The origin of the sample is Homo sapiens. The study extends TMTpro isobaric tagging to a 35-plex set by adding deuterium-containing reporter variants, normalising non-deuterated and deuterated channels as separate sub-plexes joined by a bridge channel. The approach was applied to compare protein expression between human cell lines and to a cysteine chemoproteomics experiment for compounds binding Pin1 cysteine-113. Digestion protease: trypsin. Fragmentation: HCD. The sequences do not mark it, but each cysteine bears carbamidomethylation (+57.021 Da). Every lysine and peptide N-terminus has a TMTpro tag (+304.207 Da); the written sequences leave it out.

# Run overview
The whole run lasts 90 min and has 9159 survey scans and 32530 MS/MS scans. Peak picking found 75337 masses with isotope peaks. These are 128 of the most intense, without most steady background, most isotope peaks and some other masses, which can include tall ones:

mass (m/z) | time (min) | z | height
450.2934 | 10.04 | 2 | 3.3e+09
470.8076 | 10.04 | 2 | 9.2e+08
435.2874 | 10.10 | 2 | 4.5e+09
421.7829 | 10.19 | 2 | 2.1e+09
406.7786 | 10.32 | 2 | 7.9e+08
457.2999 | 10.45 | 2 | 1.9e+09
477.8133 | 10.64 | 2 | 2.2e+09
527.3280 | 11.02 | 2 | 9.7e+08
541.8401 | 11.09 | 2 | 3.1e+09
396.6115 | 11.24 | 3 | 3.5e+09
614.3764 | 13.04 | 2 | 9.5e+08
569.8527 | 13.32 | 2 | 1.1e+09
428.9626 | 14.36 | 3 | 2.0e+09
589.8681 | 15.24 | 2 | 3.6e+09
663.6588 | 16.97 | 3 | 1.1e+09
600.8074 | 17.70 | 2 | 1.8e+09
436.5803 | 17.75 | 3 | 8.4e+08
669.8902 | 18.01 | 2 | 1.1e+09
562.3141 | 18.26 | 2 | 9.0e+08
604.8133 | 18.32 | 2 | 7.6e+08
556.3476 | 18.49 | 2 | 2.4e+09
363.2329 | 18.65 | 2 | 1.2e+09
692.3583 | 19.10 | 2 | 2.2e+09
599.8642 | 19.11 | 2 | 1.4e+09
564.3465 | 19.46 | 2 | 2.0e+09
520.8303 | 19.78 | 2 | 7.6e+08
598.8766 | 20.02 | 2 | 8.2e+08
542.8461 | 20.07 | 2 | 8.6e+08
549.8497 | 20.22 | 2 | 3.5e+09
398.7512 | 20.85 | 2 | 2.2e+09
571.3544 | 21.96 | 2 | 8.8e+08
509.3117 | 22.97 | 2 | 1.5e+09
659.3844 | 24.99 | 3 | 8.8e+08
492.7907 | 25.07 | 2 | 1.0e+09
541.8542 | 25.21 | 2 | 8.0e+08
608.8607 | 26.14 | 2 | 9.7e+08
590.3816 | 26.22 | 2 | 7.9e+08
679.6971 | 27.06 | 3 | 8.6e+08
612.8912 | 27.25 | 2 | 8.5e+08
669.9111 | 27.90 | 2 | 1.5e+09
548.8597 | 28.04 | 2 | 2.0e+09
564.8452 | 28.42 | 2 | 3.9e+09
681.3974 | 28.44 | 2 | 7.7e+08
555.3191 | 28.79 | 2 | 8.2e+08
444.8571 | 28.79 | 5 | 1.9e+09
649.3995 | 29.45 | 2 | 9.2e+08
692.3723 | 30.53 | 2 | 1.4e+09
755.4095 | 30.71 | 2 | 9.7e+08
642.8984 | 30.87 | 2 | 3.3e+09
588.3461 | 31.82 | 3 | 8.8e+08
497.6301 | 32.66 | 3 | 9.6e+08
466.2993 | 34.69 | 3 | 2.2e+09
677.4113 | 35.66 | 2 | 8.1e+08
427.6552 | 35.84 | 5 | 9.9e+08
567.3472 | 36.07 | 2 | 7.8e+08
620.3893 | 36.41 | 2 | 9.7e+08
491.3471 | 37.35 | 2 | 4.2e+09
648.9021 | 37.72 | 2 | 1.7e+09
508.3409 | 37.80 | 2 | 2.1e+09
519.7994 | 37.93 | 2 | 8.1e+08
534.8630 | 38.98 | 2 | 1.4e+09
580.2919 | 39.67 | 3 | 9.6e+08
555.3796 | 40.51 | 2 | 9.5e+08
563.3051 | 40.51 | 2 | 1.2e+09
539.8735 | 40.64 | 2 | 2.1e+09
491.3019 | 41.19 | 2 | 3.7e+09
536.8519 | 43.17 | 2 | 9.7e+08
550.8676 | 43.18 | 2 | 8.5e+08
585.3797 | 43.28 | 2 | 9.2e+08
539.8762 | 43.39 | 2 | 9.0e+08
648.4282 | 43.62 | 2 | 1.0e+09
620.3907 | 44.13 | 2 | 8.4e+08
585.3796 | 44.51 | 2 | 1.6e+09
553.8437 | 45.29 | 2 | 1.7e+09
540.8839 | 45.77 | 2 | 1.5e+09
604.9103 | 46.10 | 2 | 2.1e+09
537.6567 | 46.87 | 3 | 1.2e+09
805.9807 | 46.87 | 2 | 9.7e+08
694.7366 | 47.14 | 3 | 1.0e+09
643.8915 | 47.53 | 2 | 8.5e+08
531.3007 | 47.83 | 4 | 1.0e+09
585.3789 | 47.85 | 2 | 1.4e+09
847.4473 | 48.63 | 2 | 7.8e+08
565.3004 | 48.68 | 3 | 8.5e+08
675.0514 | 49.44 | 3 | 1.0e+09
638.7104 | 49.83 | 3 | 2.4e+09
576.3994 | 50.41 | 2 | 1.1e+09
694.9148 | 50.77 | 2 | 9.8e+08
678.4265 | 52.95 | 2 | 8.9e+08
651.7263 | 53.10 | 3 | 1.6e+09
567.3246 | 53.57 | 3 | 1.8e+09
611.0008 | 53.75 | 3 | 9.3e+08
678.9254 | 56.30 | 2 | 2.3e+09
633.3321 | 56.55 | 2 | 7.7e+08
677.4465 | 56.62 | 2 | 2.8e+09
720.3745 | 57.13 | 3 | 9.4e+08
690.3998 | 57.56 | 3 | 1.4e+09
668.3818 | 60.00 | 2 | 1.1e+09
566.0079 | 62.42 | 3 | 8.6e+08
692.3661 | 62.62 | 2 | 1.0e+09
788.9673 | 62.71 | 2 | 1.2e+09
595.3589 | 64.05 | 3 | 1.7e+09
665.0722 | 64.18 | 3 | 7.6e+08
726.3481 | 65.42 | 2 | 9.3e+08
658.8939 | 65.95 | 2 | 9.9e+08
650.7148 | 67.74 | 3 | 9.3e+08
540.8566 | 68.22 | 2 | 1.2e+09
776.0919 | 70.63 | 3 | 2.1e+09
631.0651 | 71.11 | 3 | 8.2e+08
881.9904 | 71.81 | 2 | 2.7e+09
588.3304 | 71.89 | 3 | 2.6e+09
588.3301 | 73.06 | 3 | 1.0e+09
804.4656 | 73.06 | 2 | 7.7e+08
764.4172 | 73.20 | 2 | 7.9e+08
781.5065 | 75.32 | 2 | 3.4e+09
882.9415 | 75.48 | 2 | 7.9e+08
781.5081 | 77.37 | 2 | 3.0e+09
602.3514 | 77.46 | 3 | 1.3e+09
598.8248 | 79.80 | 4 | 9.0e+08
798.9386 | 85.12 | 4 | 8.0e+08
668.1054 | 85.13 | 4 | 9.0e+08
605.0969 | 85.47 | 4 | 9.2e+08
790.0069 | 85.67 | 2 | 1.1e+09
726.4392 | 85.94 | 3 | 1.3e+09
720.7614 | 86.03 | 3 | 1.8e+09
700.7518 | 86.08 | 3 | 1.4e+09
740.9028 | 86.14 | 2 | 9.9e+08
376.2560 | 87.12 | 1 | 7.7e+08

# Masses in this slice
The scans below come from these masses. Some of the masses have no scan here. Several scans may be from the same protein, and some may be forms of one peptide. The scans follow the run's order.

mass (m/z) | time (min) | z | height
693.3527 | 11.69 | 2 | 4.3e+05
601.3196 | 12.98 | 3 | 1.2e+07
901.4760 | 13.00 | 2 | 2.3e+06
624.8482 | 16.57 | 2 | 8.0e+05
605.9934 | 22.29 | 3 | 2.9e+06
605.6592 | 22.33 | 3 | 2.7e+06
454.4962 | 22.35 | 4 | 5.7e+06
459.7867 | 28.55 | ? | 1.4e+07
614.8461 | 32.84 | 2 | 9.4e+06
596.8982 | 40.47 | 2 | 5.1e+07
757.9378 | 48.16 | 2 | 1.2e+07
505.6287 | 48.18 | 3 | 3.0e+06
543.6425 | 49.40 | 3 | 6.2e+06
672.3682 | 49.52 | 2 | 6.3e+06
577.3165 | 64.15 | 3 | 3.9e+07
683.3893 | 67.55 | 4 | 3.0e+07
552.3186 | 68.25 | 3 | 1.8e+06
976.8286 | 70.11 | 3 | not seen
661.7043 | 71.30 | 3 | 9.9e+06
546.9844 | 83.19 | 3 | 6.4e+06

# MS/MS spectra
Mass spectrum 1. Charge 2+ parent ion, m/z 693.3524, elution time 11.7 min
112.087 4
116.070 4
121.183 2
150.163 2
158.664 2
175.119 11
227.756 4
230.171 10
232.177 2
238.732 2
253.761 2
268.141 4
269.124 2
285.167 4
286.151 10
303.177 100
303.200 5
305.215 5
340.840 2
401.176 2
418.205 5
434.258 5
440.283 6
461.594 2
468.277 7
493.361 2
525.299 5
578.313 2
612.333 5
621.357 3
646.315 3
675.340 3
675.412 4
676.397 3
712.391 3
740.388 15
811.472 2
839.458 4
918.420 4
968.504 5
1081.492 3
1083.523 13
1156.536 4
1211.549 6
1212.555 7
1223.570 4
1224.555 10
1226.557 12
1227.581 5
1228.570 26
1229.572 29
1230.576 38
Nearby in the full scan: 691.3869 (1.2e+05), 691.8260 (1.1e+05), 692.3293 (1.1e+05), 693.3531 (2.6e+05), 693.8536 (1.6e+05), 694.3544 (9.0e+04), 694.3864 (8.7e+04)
Peak annotations:
112.087  imm. R-NH3
175.119  y1
285.167  y2-H2O
286.151  y2-NH3
303.177  y2
305.215  cleaved tag
401.176  y3-NH3
418.205  y3
440.283  a1
468.277  b1
525.299  b2
612.333  b3
646.315  y5
712.391  a4
740.388  b4
839.458  b5
918.420  y8
968.504  b6
1083.523  b7
Proposed sequence: YGSQVEDQR
Reliability: 99%
Protein: Insulin-like growth factor 1 receptor (IGF1R, P08069)

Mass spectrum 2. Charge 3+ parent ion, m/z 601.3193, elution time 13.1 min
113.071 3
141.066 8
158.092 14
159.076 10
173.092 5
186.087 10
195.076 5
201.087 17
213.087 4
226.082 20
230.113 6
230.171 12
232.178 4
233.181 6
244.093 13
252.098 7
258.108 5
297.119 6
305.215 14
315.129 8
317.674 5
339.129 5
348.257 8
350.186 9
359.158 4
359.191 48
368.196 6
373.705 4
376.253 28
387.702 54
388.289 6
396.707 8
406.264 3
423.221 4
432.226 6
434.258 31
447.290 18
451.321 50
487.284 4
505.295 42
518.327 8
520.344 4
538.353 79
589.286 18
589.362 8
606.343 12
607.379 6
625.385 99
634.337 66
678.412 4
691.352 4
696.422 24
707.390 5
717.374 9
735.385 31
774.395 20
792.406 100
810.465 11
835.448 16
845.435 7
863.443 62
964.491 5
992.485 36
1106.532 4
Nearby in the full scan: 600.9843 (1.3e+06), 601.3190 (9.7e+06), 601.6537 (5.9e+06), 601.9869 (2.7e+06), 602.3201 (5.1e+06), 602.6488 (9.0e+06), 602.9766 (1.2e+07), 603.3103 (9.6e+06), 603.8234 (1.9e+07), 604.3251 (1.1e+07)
Peak annotations:
141.066  internal TG-H2O
158.092  internal NA-CO
159.076  internal TG
173.092  internal AE-CO
186.087  internal NA
201.087  internal AE
226.082  internal EN-H2O
230.113  internal TGA
244.093  internal EN
258.108  internal GAE
297.119  internal AEN-H2O
305.215  cleaved tag
315.129  internal AEN
359.158  internal AETG
406.264  a1
434.258  b1
451.321  y1
487.284  b2-H2O
505.295  b2
520.344  y2-H2O
538.353  y2
606.343  a3
607.379  y3-H2O
625.385  y3
634.337  b3
678.412  y4-H2O
696.422  y4
707.390  a4
717.374  b4-H2O
735.385  b4
774.395  b5-H2O
792.406  b5
810.465  y5
835.448  a6
845.435  b6-H2O
863.443  b6
964.491  a7
992.485  b7
1106.532  b8
Proposed sequence: EAETGAENASSK
Reliability: 99%
Protein: Cyclin-G-associated kinase (GAK, O14976)

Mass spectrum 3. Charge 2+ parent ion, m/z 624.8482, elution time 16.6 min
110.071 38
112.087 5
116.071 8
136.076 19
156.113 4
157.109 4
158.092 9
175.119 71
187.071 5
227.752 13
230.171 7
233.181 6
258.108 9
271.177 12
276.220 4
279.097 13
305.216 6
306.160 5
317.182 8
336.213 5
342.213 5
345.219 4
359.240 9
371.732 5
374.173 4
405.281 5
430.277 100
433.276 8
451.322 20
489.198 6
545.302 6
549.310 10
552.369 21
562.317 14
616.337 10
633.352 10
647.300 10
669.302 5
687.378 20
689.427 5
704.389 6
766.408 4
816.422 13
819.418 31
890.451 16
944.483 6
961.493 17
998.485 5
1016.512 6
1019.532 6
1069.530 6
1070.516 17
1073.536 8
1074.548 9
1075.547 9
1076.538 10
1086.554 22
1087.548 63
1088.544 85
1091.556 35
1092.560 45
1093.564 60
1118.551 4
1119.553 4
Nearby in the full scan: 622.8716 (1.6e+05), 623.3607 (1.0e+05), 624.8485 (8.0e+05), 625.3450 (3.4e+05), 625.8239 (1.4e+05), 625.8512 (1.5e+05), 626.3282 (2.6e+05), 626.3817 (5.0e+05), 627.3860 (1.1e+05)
Peak annotations:
112.087  imm. R-NH3
157.109  y1-H2O
158.092  y1-NH3
175.119  y1
258.108  internal AAD
271.177  y2-NH3
305.216  cleaved tag
342.213  y3-NH3
359.240  y3
405.281  a1
430.277  y4
433.276  b1
545.302  y5
562.317  b2
616.337  y6
633.352  b3
687.378  y7
704.389  b4
816.422  y8
819.418  b5
890.451  b6
961.493  b7
Proposed sequence: QEAADAALR
Reliability: 99%
Protein: Double-stranded RNA-specific adenosine deaminase (ADAR, P55265)

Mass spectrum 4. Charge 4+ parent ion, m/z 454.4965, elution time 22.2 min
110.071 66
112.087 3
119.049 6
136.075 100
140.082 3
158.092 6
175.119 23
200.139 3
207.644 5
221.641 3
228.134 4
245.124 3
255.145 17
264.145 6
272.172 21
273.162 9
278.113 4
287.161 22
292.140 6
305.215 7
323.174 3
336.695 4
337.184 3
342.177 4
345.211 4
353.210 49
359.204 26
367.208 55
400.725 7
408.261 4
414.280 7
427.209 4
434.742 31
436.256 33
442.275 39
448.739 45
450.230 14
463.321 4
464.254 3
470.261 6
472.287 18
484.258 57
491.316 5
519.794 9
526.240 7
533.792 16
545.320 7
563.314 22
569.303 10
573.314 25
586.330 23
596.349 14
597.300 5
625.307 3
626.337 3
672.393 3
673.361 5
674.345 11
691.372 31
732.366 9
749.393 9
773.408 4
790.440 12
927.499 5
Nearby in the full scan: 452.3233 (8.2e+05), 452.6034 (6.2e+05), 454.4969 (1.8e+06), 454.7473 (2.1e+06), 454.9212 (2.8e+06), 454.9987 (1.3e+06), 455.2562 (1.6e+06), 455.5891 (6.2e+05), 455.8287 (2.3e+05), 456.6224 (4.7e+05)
Peak annotations:
110.071  imm. H
112.087  imm. R-NH3
136.075  imm. Y
158.092  y1-NH3
175.119  y1
221.641  b1(2+)
228.134  y4-NH3(2+)
255.145  y2-NH3
272.172  y2
278.113  internal YN
292.140  internal PGH
305.215  cleaved tag
323.174  b6(3+)
342.177  y3-NH3
359.204  y3
367.208  b4(2+)
414.280  a1
442.275  b1
448.739  b5(2+)
472.287  y4
484.258  b6(2+)
526.240  internal PGHYA
533.792  b7(2+)
569.303  y5-NH3
586.330  y5
596.349  b3
625.307  internal PGHYAV
732.366  y6-NH3
749.393  y6
Proposed sequence: HPGHYAVYNLSPR
Reliability: 99%
Protein: Cyclin-G-associated kinase (GAK, O14976)
Probable second peptide in the scan: MHVQLSTSR, charge 3, m/z 454.92; its peaks: y4 450.230, y5 563.314, b2 573.314, y6 691.372, y7 790.440, y8 927.499

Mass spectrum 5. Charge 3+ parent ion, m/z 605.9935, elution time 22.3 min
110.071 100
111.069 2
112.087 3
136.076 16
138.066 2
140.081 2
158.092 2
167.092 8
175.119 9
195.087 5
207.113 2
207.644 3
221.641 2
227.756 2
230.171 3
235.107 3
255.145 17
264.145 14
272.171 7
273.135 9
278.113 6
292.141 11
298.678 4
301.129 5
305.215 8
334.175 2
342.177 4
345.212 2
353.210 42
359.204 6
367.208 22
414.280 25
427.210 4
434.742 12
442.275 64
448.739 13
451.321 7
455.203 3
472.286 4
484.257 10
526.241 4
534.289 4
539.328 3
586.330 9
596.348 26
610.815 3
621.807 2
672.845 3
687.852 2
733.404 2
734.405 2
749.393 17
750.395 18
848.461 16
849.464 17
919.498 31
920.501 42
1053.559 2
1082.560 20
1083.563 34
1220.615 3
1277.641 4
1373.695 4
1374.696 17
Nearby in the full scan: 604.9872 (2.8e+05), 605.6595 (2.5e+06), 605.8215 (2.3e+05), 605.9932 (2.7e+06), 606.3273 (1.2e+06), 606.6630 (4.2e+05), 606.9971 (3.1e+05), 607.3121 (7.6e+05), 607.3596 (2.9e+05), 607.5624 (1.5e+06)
Peak annotations:
110.071  imm. H
112.087  imm. R-NH3
136.076  imm. Y
158.092  y1-NH3
167.092  internal GH-CO
175.119  y1
195.087  internal GH
207.113  internal YA-CO
221.641  b1(2+)
235.107  internal YA
255.145  y2-NH3
272.171  y2
273.135  internal HY-CO
278.113  internal YN
292.141  internal PGH
298.678  b3(2+)
301.129  internal HY
305.215  cleaved tag
334.175  internal YAV
342.177  y3-NH3
359.204  y3
367.208  b4(2+)
414.280  a1
442.275  b1
448.739  b5(2+)
455.203  internal PGHY
472.286  y4
484.257  b6(2+)
526.241  internal PGHYA
539.328  b2
586.330  y5
596.348  b3
733.404  b4
734.405  b4 iso1
749.393  y6
750.395  y6 iso1
848.461  y7
849.464  y7 iso1
919.498  y8
920.501  y8 iso1
1082.560  y9
1083.563  y9 iso1
1373.695  y12
1374.696  y12 iso1
Proposed sequence: HPGHYAVYNLSPR picked at isotope +1
Reliability: 99%
Protein: Cyclin-G-associated kinase (GAK, O14976)

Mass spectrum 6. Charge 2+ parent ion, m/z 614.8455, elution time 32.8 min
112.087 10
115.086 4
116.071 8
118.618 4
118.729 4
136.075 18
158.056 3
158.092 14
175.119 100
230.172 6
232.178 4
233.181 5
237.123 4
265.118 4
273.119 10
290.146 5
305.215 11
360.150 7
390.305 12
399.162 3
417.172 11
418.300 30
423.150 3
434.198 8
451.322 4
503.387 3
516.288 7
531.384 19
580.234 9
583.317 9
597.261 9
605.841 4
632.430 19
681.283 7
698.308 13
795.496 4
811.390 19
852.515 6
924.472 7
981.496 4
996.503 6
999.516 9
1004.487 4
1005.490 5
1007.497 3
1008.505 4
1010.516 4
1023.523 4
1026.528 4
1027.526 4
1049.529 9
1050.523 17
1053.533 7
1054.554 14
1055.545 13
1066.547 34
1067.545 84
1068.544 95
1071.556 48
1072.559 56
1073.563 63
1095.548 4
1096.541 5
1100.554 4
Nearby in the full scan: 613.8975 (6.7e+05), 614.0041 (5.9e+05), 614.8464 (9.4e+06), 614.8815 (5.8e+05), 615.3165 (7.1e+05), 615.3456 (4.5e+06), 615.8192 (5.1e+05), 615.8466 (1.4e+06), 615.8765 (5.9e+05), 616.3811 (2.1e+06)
Peak annotations:
112.087  imm. R-NH3
136.075  imm. Y
158.092  y1-NH3
175.119  y1
273.119  y2-NH3
290.146  y2
305.215  cleaved tag
360.150  y3-NH3
390.305  a1
417.172  y4-NH3
418.300  b1
423.150  internal YGSD
434.198  y4
503.387  a2
531.384  b2
580.234  y5-NH3
597.261  y5
605.841  precursor-H2O(2+)
632.430  b3
681.283  y6-NH3
698.308  y6
795.496  b4
811.390  y7
852.515  b5
Proposed sequence: LITYGSDR
Reliability: 99%
Protein: Propionyl-CoA carboxylase alpha chain, mitochondrial (PCCA, P05165)

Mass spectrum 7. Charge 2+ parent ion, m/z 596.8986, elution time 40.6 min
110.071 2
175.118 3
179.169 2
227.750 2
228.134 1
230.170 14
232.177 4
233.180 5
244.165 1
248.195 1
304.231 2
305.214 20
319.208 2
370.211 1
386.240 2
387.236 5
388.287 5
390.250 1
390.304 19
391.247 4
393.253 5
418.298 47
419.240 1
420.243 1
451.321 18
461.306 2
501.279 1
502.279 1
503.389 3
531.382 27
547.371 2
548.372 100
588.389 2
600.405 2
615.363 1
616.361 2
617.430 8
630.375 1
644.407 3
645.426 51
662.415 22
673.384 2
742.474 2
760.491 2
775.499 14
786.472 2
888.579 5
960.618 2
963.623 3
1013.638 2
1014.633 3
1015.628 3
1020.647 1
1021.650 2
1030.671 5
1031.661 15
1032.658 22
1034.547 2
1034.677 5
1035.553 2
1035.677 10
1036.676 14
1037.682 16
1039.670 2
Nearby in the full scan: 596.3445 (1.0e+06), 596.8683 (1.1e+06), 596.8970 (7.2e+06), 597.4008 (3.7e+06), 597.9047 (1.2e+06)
Peak annotations: none
Proposed sequence: no confident match

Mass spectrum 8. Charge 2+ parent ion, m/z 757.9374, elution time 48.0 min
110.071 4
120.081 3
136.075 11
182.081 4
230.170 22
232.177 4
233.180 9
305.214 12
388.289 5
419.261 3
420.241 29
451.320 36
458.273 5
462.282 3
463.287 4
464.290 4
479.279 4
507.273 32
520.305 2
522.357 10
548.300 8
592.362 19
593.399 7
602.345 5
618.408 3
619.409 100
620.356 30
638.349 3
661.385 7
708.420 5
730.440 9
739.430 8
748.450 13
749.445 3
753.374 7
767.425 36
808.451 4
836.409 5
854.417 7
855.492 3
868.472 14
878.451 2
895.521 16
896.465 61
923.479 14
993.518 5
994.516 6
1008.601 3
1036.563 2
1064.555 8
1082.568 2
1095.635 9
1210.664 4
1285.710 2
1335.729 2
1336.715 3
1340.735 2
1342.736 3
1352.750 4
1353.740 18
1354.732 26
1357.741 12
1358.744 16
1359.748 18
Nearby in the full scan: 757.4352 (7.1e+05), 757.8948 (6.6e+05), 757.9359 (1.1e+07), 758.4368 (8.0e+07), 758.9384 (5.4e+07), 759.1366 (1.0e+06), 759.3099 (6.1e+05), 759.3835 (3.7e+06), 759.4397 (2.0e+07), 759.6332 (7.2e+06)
Peak annotations:
120.081  imm. F
305.214  cleaved tag
420.241  b1
451.320  y1
479.279  a2
507.273  b2
522.357  y2
592.362  a3
602.345  b3-H2O
619.409  y3
620.356  b3
730.440  y4-H2O
739.430  a4
748.450  y4
767.425  b4
868.472  a5
878.451  b5-H2O
895.521  y5
896.465  b5
993.518  b6
994.516  b6 iso1
1008.601  y6
1036.563  a7
1064.555  b7
1095.635  y7
Proposed sequence: DSIFEPAK
Reliability: 99%
Protein: Double-stranded RNA-specific adenosine deaminase (ADAR, P55265)

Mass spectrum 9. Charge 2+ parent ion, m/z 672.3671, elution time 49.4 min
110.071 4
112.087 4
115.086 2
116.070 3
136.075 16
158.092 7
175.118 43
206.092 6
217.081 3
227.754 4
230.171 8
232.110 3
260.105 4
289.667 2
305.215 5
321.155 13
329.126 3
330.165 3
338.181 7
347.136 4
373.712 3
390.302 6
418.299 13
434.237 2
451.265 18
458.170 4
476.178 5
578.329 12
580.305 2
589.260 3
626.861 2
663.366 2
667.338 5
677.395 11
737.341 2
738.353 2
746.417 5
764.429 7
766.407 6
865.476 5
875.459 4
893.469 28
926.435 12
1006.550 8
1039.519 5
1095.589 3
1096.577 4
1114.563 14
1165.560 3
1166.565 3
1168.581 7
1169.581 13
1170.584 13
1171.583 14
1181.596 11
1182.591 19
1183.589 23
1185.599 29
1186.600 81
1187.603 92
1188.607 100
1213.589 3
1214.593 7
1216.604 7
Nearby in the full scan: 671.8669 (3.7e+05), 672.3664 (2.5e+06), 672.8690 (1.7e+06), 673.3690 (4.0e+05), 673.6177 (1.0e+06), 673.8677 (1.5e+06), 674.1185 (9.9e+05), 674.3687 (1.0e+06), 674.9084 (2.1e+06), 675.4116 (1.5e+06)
Peak annotations:
112.087  imm. R-NH3
136.075  imm. Y
158.092  y1-NH3
175.118  y1
305.215  cleaved tag
321.155  y2-NH3
329.126  internal CVS-H2O
330.165  internal SEI
338.181  y2
347.136  internal CVS
390.302  a1
418.299  b1
434.237  y3-NH3
451.265  y3
476.178  internal CVSE
578.329  b2
580.305  y4
663.366  precursor-H2O(2+)
667.338  y5
677.395  b3
746.417  b4-H2O
764.429  b4
766.407  y6
865.476  a5
875.459  b5-H2O
893.469  b5
926.435  y7
1006.550  b6
Proposed sequence: LCVSEIYR
Reliability: 99%
Protein: Insulin-like growth factor 1 receptor (IGF1R, P08069)

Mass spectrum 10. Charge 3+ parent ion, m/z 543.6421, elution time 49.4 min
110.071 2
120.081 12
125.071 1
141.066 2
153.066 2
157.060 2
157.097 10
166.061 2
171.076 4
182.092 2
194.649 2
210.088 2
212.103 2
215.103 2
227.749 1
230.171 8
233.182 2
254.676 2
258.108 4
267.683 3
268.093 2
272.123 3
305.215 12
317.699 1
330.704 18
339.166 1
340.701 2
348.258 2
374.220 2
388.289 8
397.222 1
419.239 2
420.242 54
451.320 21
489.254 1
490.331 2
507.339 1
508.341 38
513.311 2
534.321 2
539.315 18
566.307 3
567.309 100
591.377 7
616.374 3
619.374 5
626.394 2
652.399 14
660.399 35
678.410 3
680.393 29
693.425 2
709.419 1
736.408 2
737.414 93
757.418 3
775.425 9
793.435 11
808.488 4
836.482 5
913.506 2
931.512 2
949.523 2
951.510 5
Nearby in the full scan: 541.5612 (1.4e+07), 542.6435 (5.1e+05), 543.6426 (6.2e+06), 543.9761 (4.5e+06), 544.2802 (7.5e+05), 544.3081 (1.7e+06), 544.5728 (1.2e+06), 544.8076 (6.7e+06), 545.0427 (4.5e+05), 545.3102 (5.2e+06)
Peak annotations:
120.081  imm. F
141.066  internal T(-h2o)G
153.066  internal ST(-h2o)-H2O
157.097  internal GV
171.076  internal ST(-h2o)
215.103  internal VD
254.676  y2(2+)
272.123  internal GVD
305.215  cleaved tag
330.704  y4-H2O(2+)
397.222  y5(2+)
420.242  b1
451.320  y1
490.331  y2-H2O
508.341  y2
539.315  a2
567.309  b2
591.377  y3
652.399  a3
660.399  y4-H2O
678.410  y4
680.393  b3
709.419  a4
737.414  b4
775.425  y5-H2O
793.435  y5
808.488  a5
836.482  b5
931.512  y7-H2O
949.523  y7
951.510  b6
Proposed sequence: DFIGVDST(-h2o)GK
Reliability: 85%
Other candidates: DFIGVDS(-h2o)TGK (confidence 5%)
Protein: Translation initiation factor eIF2B subunit gamma (EIF2B3, Q9NR50)

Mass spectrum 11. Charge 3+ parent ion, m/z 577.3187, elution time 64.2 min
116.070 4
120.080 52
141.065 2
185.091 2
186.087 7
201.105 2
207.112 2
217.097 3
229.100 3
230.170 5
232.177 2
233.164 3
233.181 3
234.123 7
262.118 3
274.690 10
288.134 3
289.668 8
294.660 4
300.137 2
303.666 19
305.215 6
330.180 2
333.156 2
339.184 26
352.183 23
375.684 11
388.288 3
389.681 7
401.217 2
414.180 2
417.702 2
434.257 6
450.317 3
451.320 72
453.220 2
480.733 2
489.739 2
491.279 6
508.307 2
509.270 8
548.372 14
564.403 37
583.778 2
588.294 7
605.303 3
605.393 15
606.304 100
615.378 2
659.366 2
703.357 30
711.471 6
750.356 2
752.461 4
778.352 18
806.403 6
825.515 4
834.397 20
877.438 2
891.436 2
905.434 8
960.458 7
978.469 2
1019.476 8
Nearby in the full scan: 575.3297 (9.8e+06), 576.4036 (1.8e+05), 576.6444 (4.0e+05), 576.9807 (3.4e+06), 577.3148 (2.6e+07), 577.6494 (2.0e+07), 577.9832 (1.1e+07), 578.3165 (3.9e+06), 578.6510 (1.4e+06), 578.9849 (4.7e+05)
Peak annotations:
120.080  imm. F
186.087  internal AN
201.105  internal PM-CO
229.100  internal PM
234.123  internal NF-CO
262.118  internal NF
300.137  internal PMA
305.215  cleaved tag
333.156  internal ANF
414.180  internal PMAN
434.257  b1
451.320  y1
491.279  b2
564.403  y2
588.294  b3-H2O
606.304  b3
703.357  b4
711.471  y3
806.403  a5
825.515  y4
834.397  b5
877.438  a6
905.434  b6
1019.476  b7
Proposed sequence: EGDPMANFIK
Reliability: 99%
Protein: BUD13 homolog (BUD13, Q9BRD0)

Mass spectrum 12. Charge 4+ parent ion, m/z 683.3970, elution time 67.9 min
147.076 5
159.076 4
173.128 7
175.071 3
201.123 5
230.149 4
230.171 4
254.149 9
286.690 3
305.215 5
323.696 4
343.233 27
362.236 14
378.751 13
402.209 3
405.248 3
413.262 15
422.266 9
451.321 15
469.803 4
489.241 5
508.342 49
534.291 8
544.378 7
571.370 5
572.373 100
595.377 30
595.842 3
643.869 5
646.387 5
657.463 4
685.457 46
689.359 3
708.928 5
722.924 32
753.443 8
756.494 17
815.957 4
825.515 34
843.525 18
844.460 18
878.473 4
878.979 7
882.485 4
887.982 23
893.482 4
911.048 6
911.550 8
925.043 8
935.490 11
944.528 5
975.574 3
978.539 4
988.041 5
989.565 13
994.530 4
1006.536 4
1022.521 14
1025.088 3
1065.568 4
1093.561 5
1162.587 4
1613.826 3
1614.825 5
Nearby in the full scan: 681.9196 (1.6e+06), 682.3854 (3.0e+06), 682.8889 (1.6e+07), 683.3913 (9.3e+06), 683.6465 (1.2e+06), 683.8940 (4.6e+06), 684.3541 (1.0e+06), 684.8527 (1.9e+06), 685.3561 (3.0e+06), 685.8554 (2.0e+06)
Peak annotations:
147.076  internal SS-CO
159.076  internal AS
173.128  internal SL-CO
175.071  internal SS
201.123  internal SL
305.215  cleaved tag
362.236  b1
402.209  internal GSTR
405.248  internal PPPI
451.321  y1
508.342  y2
534.291  internal PPPIE
544.378  a3
572.373  b3
595.377  y3
643.869  y10(2+)
657.463  a4
685.457  b4
722.924  b12(2+)
753.443  y5
756.494  b5
815.957  y13(2+)
825.515  b6-H2O
843.525  b6
844.460  y14(2+)
878.979  y15-H2O(2+)
882.485  y6
887.982  y15(2+)
925.043  b16(2+)
944.528  y16(2+)
978.539  y7-NH3
988.041  y17(2+)
989.565  b17(2+)
1025.088  b18(2+)
Proposed sequence: GPLLASLSGSTRPPPIEASSGK
Reliability: 99%
Protein: Multiple epidermal growth factor-like domains protein 8 (MEGF8, Q7Z7M0)

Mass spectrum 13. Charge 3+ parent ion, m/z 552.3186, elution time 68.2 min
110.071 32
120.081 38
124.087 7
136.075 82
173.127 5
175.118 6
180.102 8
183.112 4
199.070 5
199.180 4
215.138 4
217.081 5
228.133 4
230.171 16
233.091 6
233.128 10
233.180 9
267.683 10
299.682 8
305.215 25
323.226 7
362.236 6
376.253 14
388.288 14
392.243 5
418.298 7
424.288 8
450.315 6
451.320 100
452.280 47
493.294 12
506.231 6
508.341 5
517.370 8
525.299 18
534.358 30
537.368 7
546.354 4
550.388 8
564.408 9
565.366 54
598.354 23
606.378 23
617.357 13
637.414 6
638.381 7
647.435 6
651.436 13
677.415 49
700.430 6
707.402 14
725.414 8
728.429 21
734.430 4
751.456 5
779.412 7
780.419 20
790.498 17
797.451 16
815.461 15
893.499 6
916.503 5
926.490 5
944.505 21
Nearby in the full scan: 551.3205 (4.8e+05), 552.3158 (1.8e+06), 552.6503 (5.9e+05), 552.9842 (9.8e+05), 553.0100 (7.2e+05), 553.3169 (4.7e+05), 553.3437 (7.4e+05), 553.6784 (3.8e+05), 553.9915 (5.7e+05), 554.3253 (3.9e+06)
Peak annotations:
120.081  imm. F
136.075  imm. Y
199.070  internal SE-H2O
217.081  internal SE
267.683  y2-CH4SO(2+)
299.682  y2(2+)
305.215  cleaved tag
424.288  a1
451.320  y1
452.280  b1
534.358  y2-CH4SO
537.368  a2
565.366  b2
598.354  y2
700.430  a3
728.429  b3
797.451  b4-H2O
815.461  b4
916.503  a5
926.490  b5-H2O
944.505  b5
Proposed sequence: FLYSELM(ox)K
Reliability: 99%
Protein: Double-stranded RNA-specific adenosine deaminase (ADAR, P55265)

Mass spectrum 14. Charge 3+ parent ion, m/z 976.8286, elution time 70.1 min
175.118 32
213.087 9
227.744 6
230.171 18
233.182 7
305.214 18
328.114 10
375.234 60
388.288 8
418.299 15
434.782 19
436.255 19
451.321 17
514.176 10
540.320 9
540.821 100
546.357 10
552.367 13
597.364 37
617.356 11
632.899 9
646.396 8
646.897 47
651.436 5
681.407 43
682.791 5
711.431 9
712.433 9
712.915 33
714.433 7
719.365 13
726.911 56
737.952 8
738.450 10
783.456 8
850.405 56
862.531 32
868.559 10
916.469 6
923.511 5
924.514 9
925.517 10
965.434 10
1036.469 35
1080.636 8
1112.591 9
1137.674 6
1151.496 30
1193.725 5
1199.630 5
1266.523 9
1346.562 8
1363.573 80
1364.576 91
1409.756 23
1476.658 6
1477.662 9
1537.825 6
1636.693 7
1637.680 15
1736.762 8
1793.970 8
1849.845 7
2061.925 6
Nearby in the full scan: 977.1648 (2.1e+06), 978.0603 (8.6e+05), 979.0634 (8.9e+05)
Peak annotations:
175.118  y1
213.087  internal PD
305.214  cleaved tag
328.114  internal PDD
375.234  y3
434.782  b2(2+)
436.255  b1
514.176  internal PDDAD
540.821  b4(2+)
597.364  b5(2+)
646.897  b6(2+)
719.365  y7
726.911  b7(2+)
783.456  b8(2+)
850.405  y8
868.559  b2
965.434  y9
1036.469  y10
1080.636  b4
1151.496  y11
1193.725  b5
1266.523  y12
1346.562  y13-NH3
1363.573  y13
1364.576  y13 iso1
1476.658  y14
1477.662  y14 iso1
1636.693  y15
Proposed sequence: MKPDIVCIPDDADMGTADSLR
Reliability: 99%
Protein: Translation initiation factor eIF2B subunit gamma (EIF2B3, Q9NR50)

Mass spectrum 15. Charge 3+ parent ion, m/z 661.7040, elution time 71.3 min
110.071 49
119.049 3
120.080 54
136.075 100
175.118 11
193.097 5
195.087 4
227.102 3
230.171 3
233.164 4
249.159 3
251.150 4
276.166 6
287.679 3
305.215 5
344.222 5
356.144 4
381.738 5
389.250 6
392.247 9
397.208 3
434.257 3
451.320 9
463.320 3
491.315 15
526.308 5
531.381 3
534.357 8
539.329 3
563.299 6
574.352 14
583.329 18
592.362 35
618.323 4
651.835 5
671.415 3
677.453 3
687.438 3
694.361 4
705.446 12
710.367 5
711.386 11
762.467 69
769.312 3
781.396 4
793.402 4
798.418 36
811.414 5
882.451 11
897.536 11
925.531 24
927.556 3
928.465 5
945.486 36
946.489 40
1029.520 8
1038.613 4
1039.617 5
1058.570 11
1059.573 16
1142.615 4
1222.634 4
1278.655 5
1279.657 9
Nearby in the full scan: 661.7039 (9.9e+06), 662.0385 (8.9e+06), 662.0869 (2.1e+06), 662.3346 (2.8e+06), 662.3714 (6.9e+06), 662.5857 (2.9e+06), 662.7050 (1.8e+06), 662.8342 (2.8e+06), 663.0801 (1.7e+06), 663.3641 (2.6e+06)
Peak annotations:
110.071  imm. H
120.080  imm. F
136.075  imm. Y
175.118  y1
195.087  internal GH
251.150  internal HL
276.166  y2
305.215  cleaved tag
389.250  y3
392.247  b1
463.320  a2
491.315  b2
526.308  y4
574.352  b3-H2O
583.329  y5
592.362  b3
677.453  a4
687.438  b4-H2O
694.361  y6-NH3
705.446  b4
711.386  y6
762.467  b5
781.396  y7-NH3
798.418  y7
897.536  a6
925.531  b6
928.465  y8-NH3
945.486  y8
946.489  y8 iso1
1038.613  b7
1039.617  b7 iso1
1058.570  y9
1278.655  y11
Proposed sequence: SVTLGYLFSQGHLTR
Reliability: 99%
Protein: Double-stranded RNA-specific adenosine deaminase (ADAR, P55265)

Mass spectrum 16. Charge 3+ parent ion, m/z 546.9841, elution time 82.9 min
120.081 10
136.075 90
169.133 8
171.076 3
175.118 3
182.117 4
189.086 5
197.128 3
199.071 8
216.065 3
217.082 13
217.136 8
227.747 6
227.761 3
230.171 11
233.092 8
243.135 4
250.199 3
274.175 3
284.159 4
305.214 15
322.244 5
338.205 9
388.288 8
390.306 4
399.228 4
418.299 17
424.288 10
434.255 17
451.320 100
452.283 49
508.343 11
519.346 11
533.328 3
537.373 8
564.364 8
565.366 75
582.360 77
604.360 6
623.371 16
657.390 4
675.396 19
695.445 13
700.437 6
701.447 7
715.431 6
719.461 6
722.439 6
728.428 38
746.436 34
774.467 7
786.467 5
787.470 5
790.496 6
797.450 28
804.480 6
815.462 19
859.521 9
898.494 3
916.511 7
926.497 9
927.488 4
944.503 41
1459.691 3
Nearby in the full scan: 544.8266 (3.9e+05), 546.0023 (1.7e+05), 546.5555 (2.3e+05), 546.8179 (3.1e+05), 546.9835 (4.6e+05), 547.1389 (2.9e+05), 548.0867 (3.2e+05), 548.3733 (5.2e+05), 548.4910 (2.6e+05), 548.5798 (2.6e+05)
Compared with scan 13, the neutral mass is about 16.00 Da lighter. The peaks in common include that scan's b1, b2, b3, b4, b5 and y1. Moved by the same mass: that scan's y2 to 582.360.
Peak annotations:
120.081  imm. F
136.075  imm. Y
189.086  internal SE-CO
199.071  internal SE-H2O
217.082  internal SE
243.135  internal EL
305.214  cleaved tag
424.288  a1
451.320  y1
452.283  b1
537.373  a2
565.366  b2
582.360  y2
695.445  y3
700.437  a3
728.428  b3
787.470  a4
797.450  b4-H2O
815.462  b4
916.511  a5
926.497  b5-H2O
944.503  b5
Proposed sequence: FLYSELMK
Reliability: 99%
Protein: Double-stranded RNA-specific adenosine deaminase (ADAR, P55265)

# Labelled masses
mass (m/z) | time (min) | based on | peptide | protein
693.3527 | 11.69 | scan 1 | YGSQVEDQR | IGF1R
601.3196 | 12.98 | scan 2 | EAETGAENASSK | GAK
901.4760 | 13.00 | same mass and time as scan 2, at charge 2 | EAETGAENASSK | GAK
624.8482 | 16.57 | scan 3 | QEAADAALR | ADAR
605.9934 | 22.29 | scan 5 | HPGHYAVYNLSPR picked at isotope +1 | GAK
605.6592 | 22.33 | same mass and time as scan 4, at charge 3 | HPGHYAVYNLSPR | GAK
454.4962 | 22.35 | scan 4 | HPGHYAVYNLSPR | GAK
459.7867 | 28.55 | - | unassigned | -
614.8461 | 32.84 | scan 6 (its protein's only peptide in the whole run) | LITYGSDR | PCCA (rests on one peptide)
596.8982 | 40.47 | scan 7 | unassigned | -
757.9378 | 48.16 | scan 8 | DSIFEPAK | ADAR
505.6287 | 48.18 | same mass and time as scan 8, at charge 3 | DSIFEPAK | ADAR
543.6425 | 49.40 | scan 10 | DFIGVDST(-h2o)GK (site uncertain) | EIF2B3
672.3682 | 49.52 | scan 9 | LCVSEIYR | IGF1R
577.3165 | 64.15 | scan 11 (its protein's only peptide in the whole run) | EGDPMANFIK | BUD13 (rests on one peptide)
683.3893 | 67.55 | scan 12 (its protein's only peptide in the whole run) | GPLLASLSGSTRPPPIEASSGK | MEGF8 (rests on one peptide)
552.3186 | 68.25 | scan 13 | FLYSELM(ox)K | ADAR
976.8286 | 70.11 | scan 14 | MKPDIVCIPDDADMGTADSLR | EIF2B3
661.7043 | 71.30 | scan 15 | SVTLGYLFSQGHLTR | ADAR
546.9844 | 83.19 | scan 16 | FLYSELMK | ADAR

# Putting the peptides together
- Scans 1 and 9: 2 peptides of Insulin-like growth factor 1 receptor (IGF1R, P08069). These scans cover residues 454-461 and 869-877 of its 1367 residues.
- Scans 2, 4 and 5: 2 peptides of Cyclin-G-associated kinase (GAK, O14976). These scans cover residues 446-458 and 802-813 of its 1311 residues.
- Scans 3, 8, 13, 15 and 16: 4 peptides of Double-stranded RNA-specific adenosine deaminase (ADAR, P55265). These scans cover residues 782-790, 922-929, 937-944 and 1064-1078 of its 1226 residues.
- Scans 10 and 14: 2 peptides of Translation initiation factor eIF2B subunit gamma (EIF2B3, Q9NR50). These scans cover residues 71-91 and 156-165 of its 452 residues.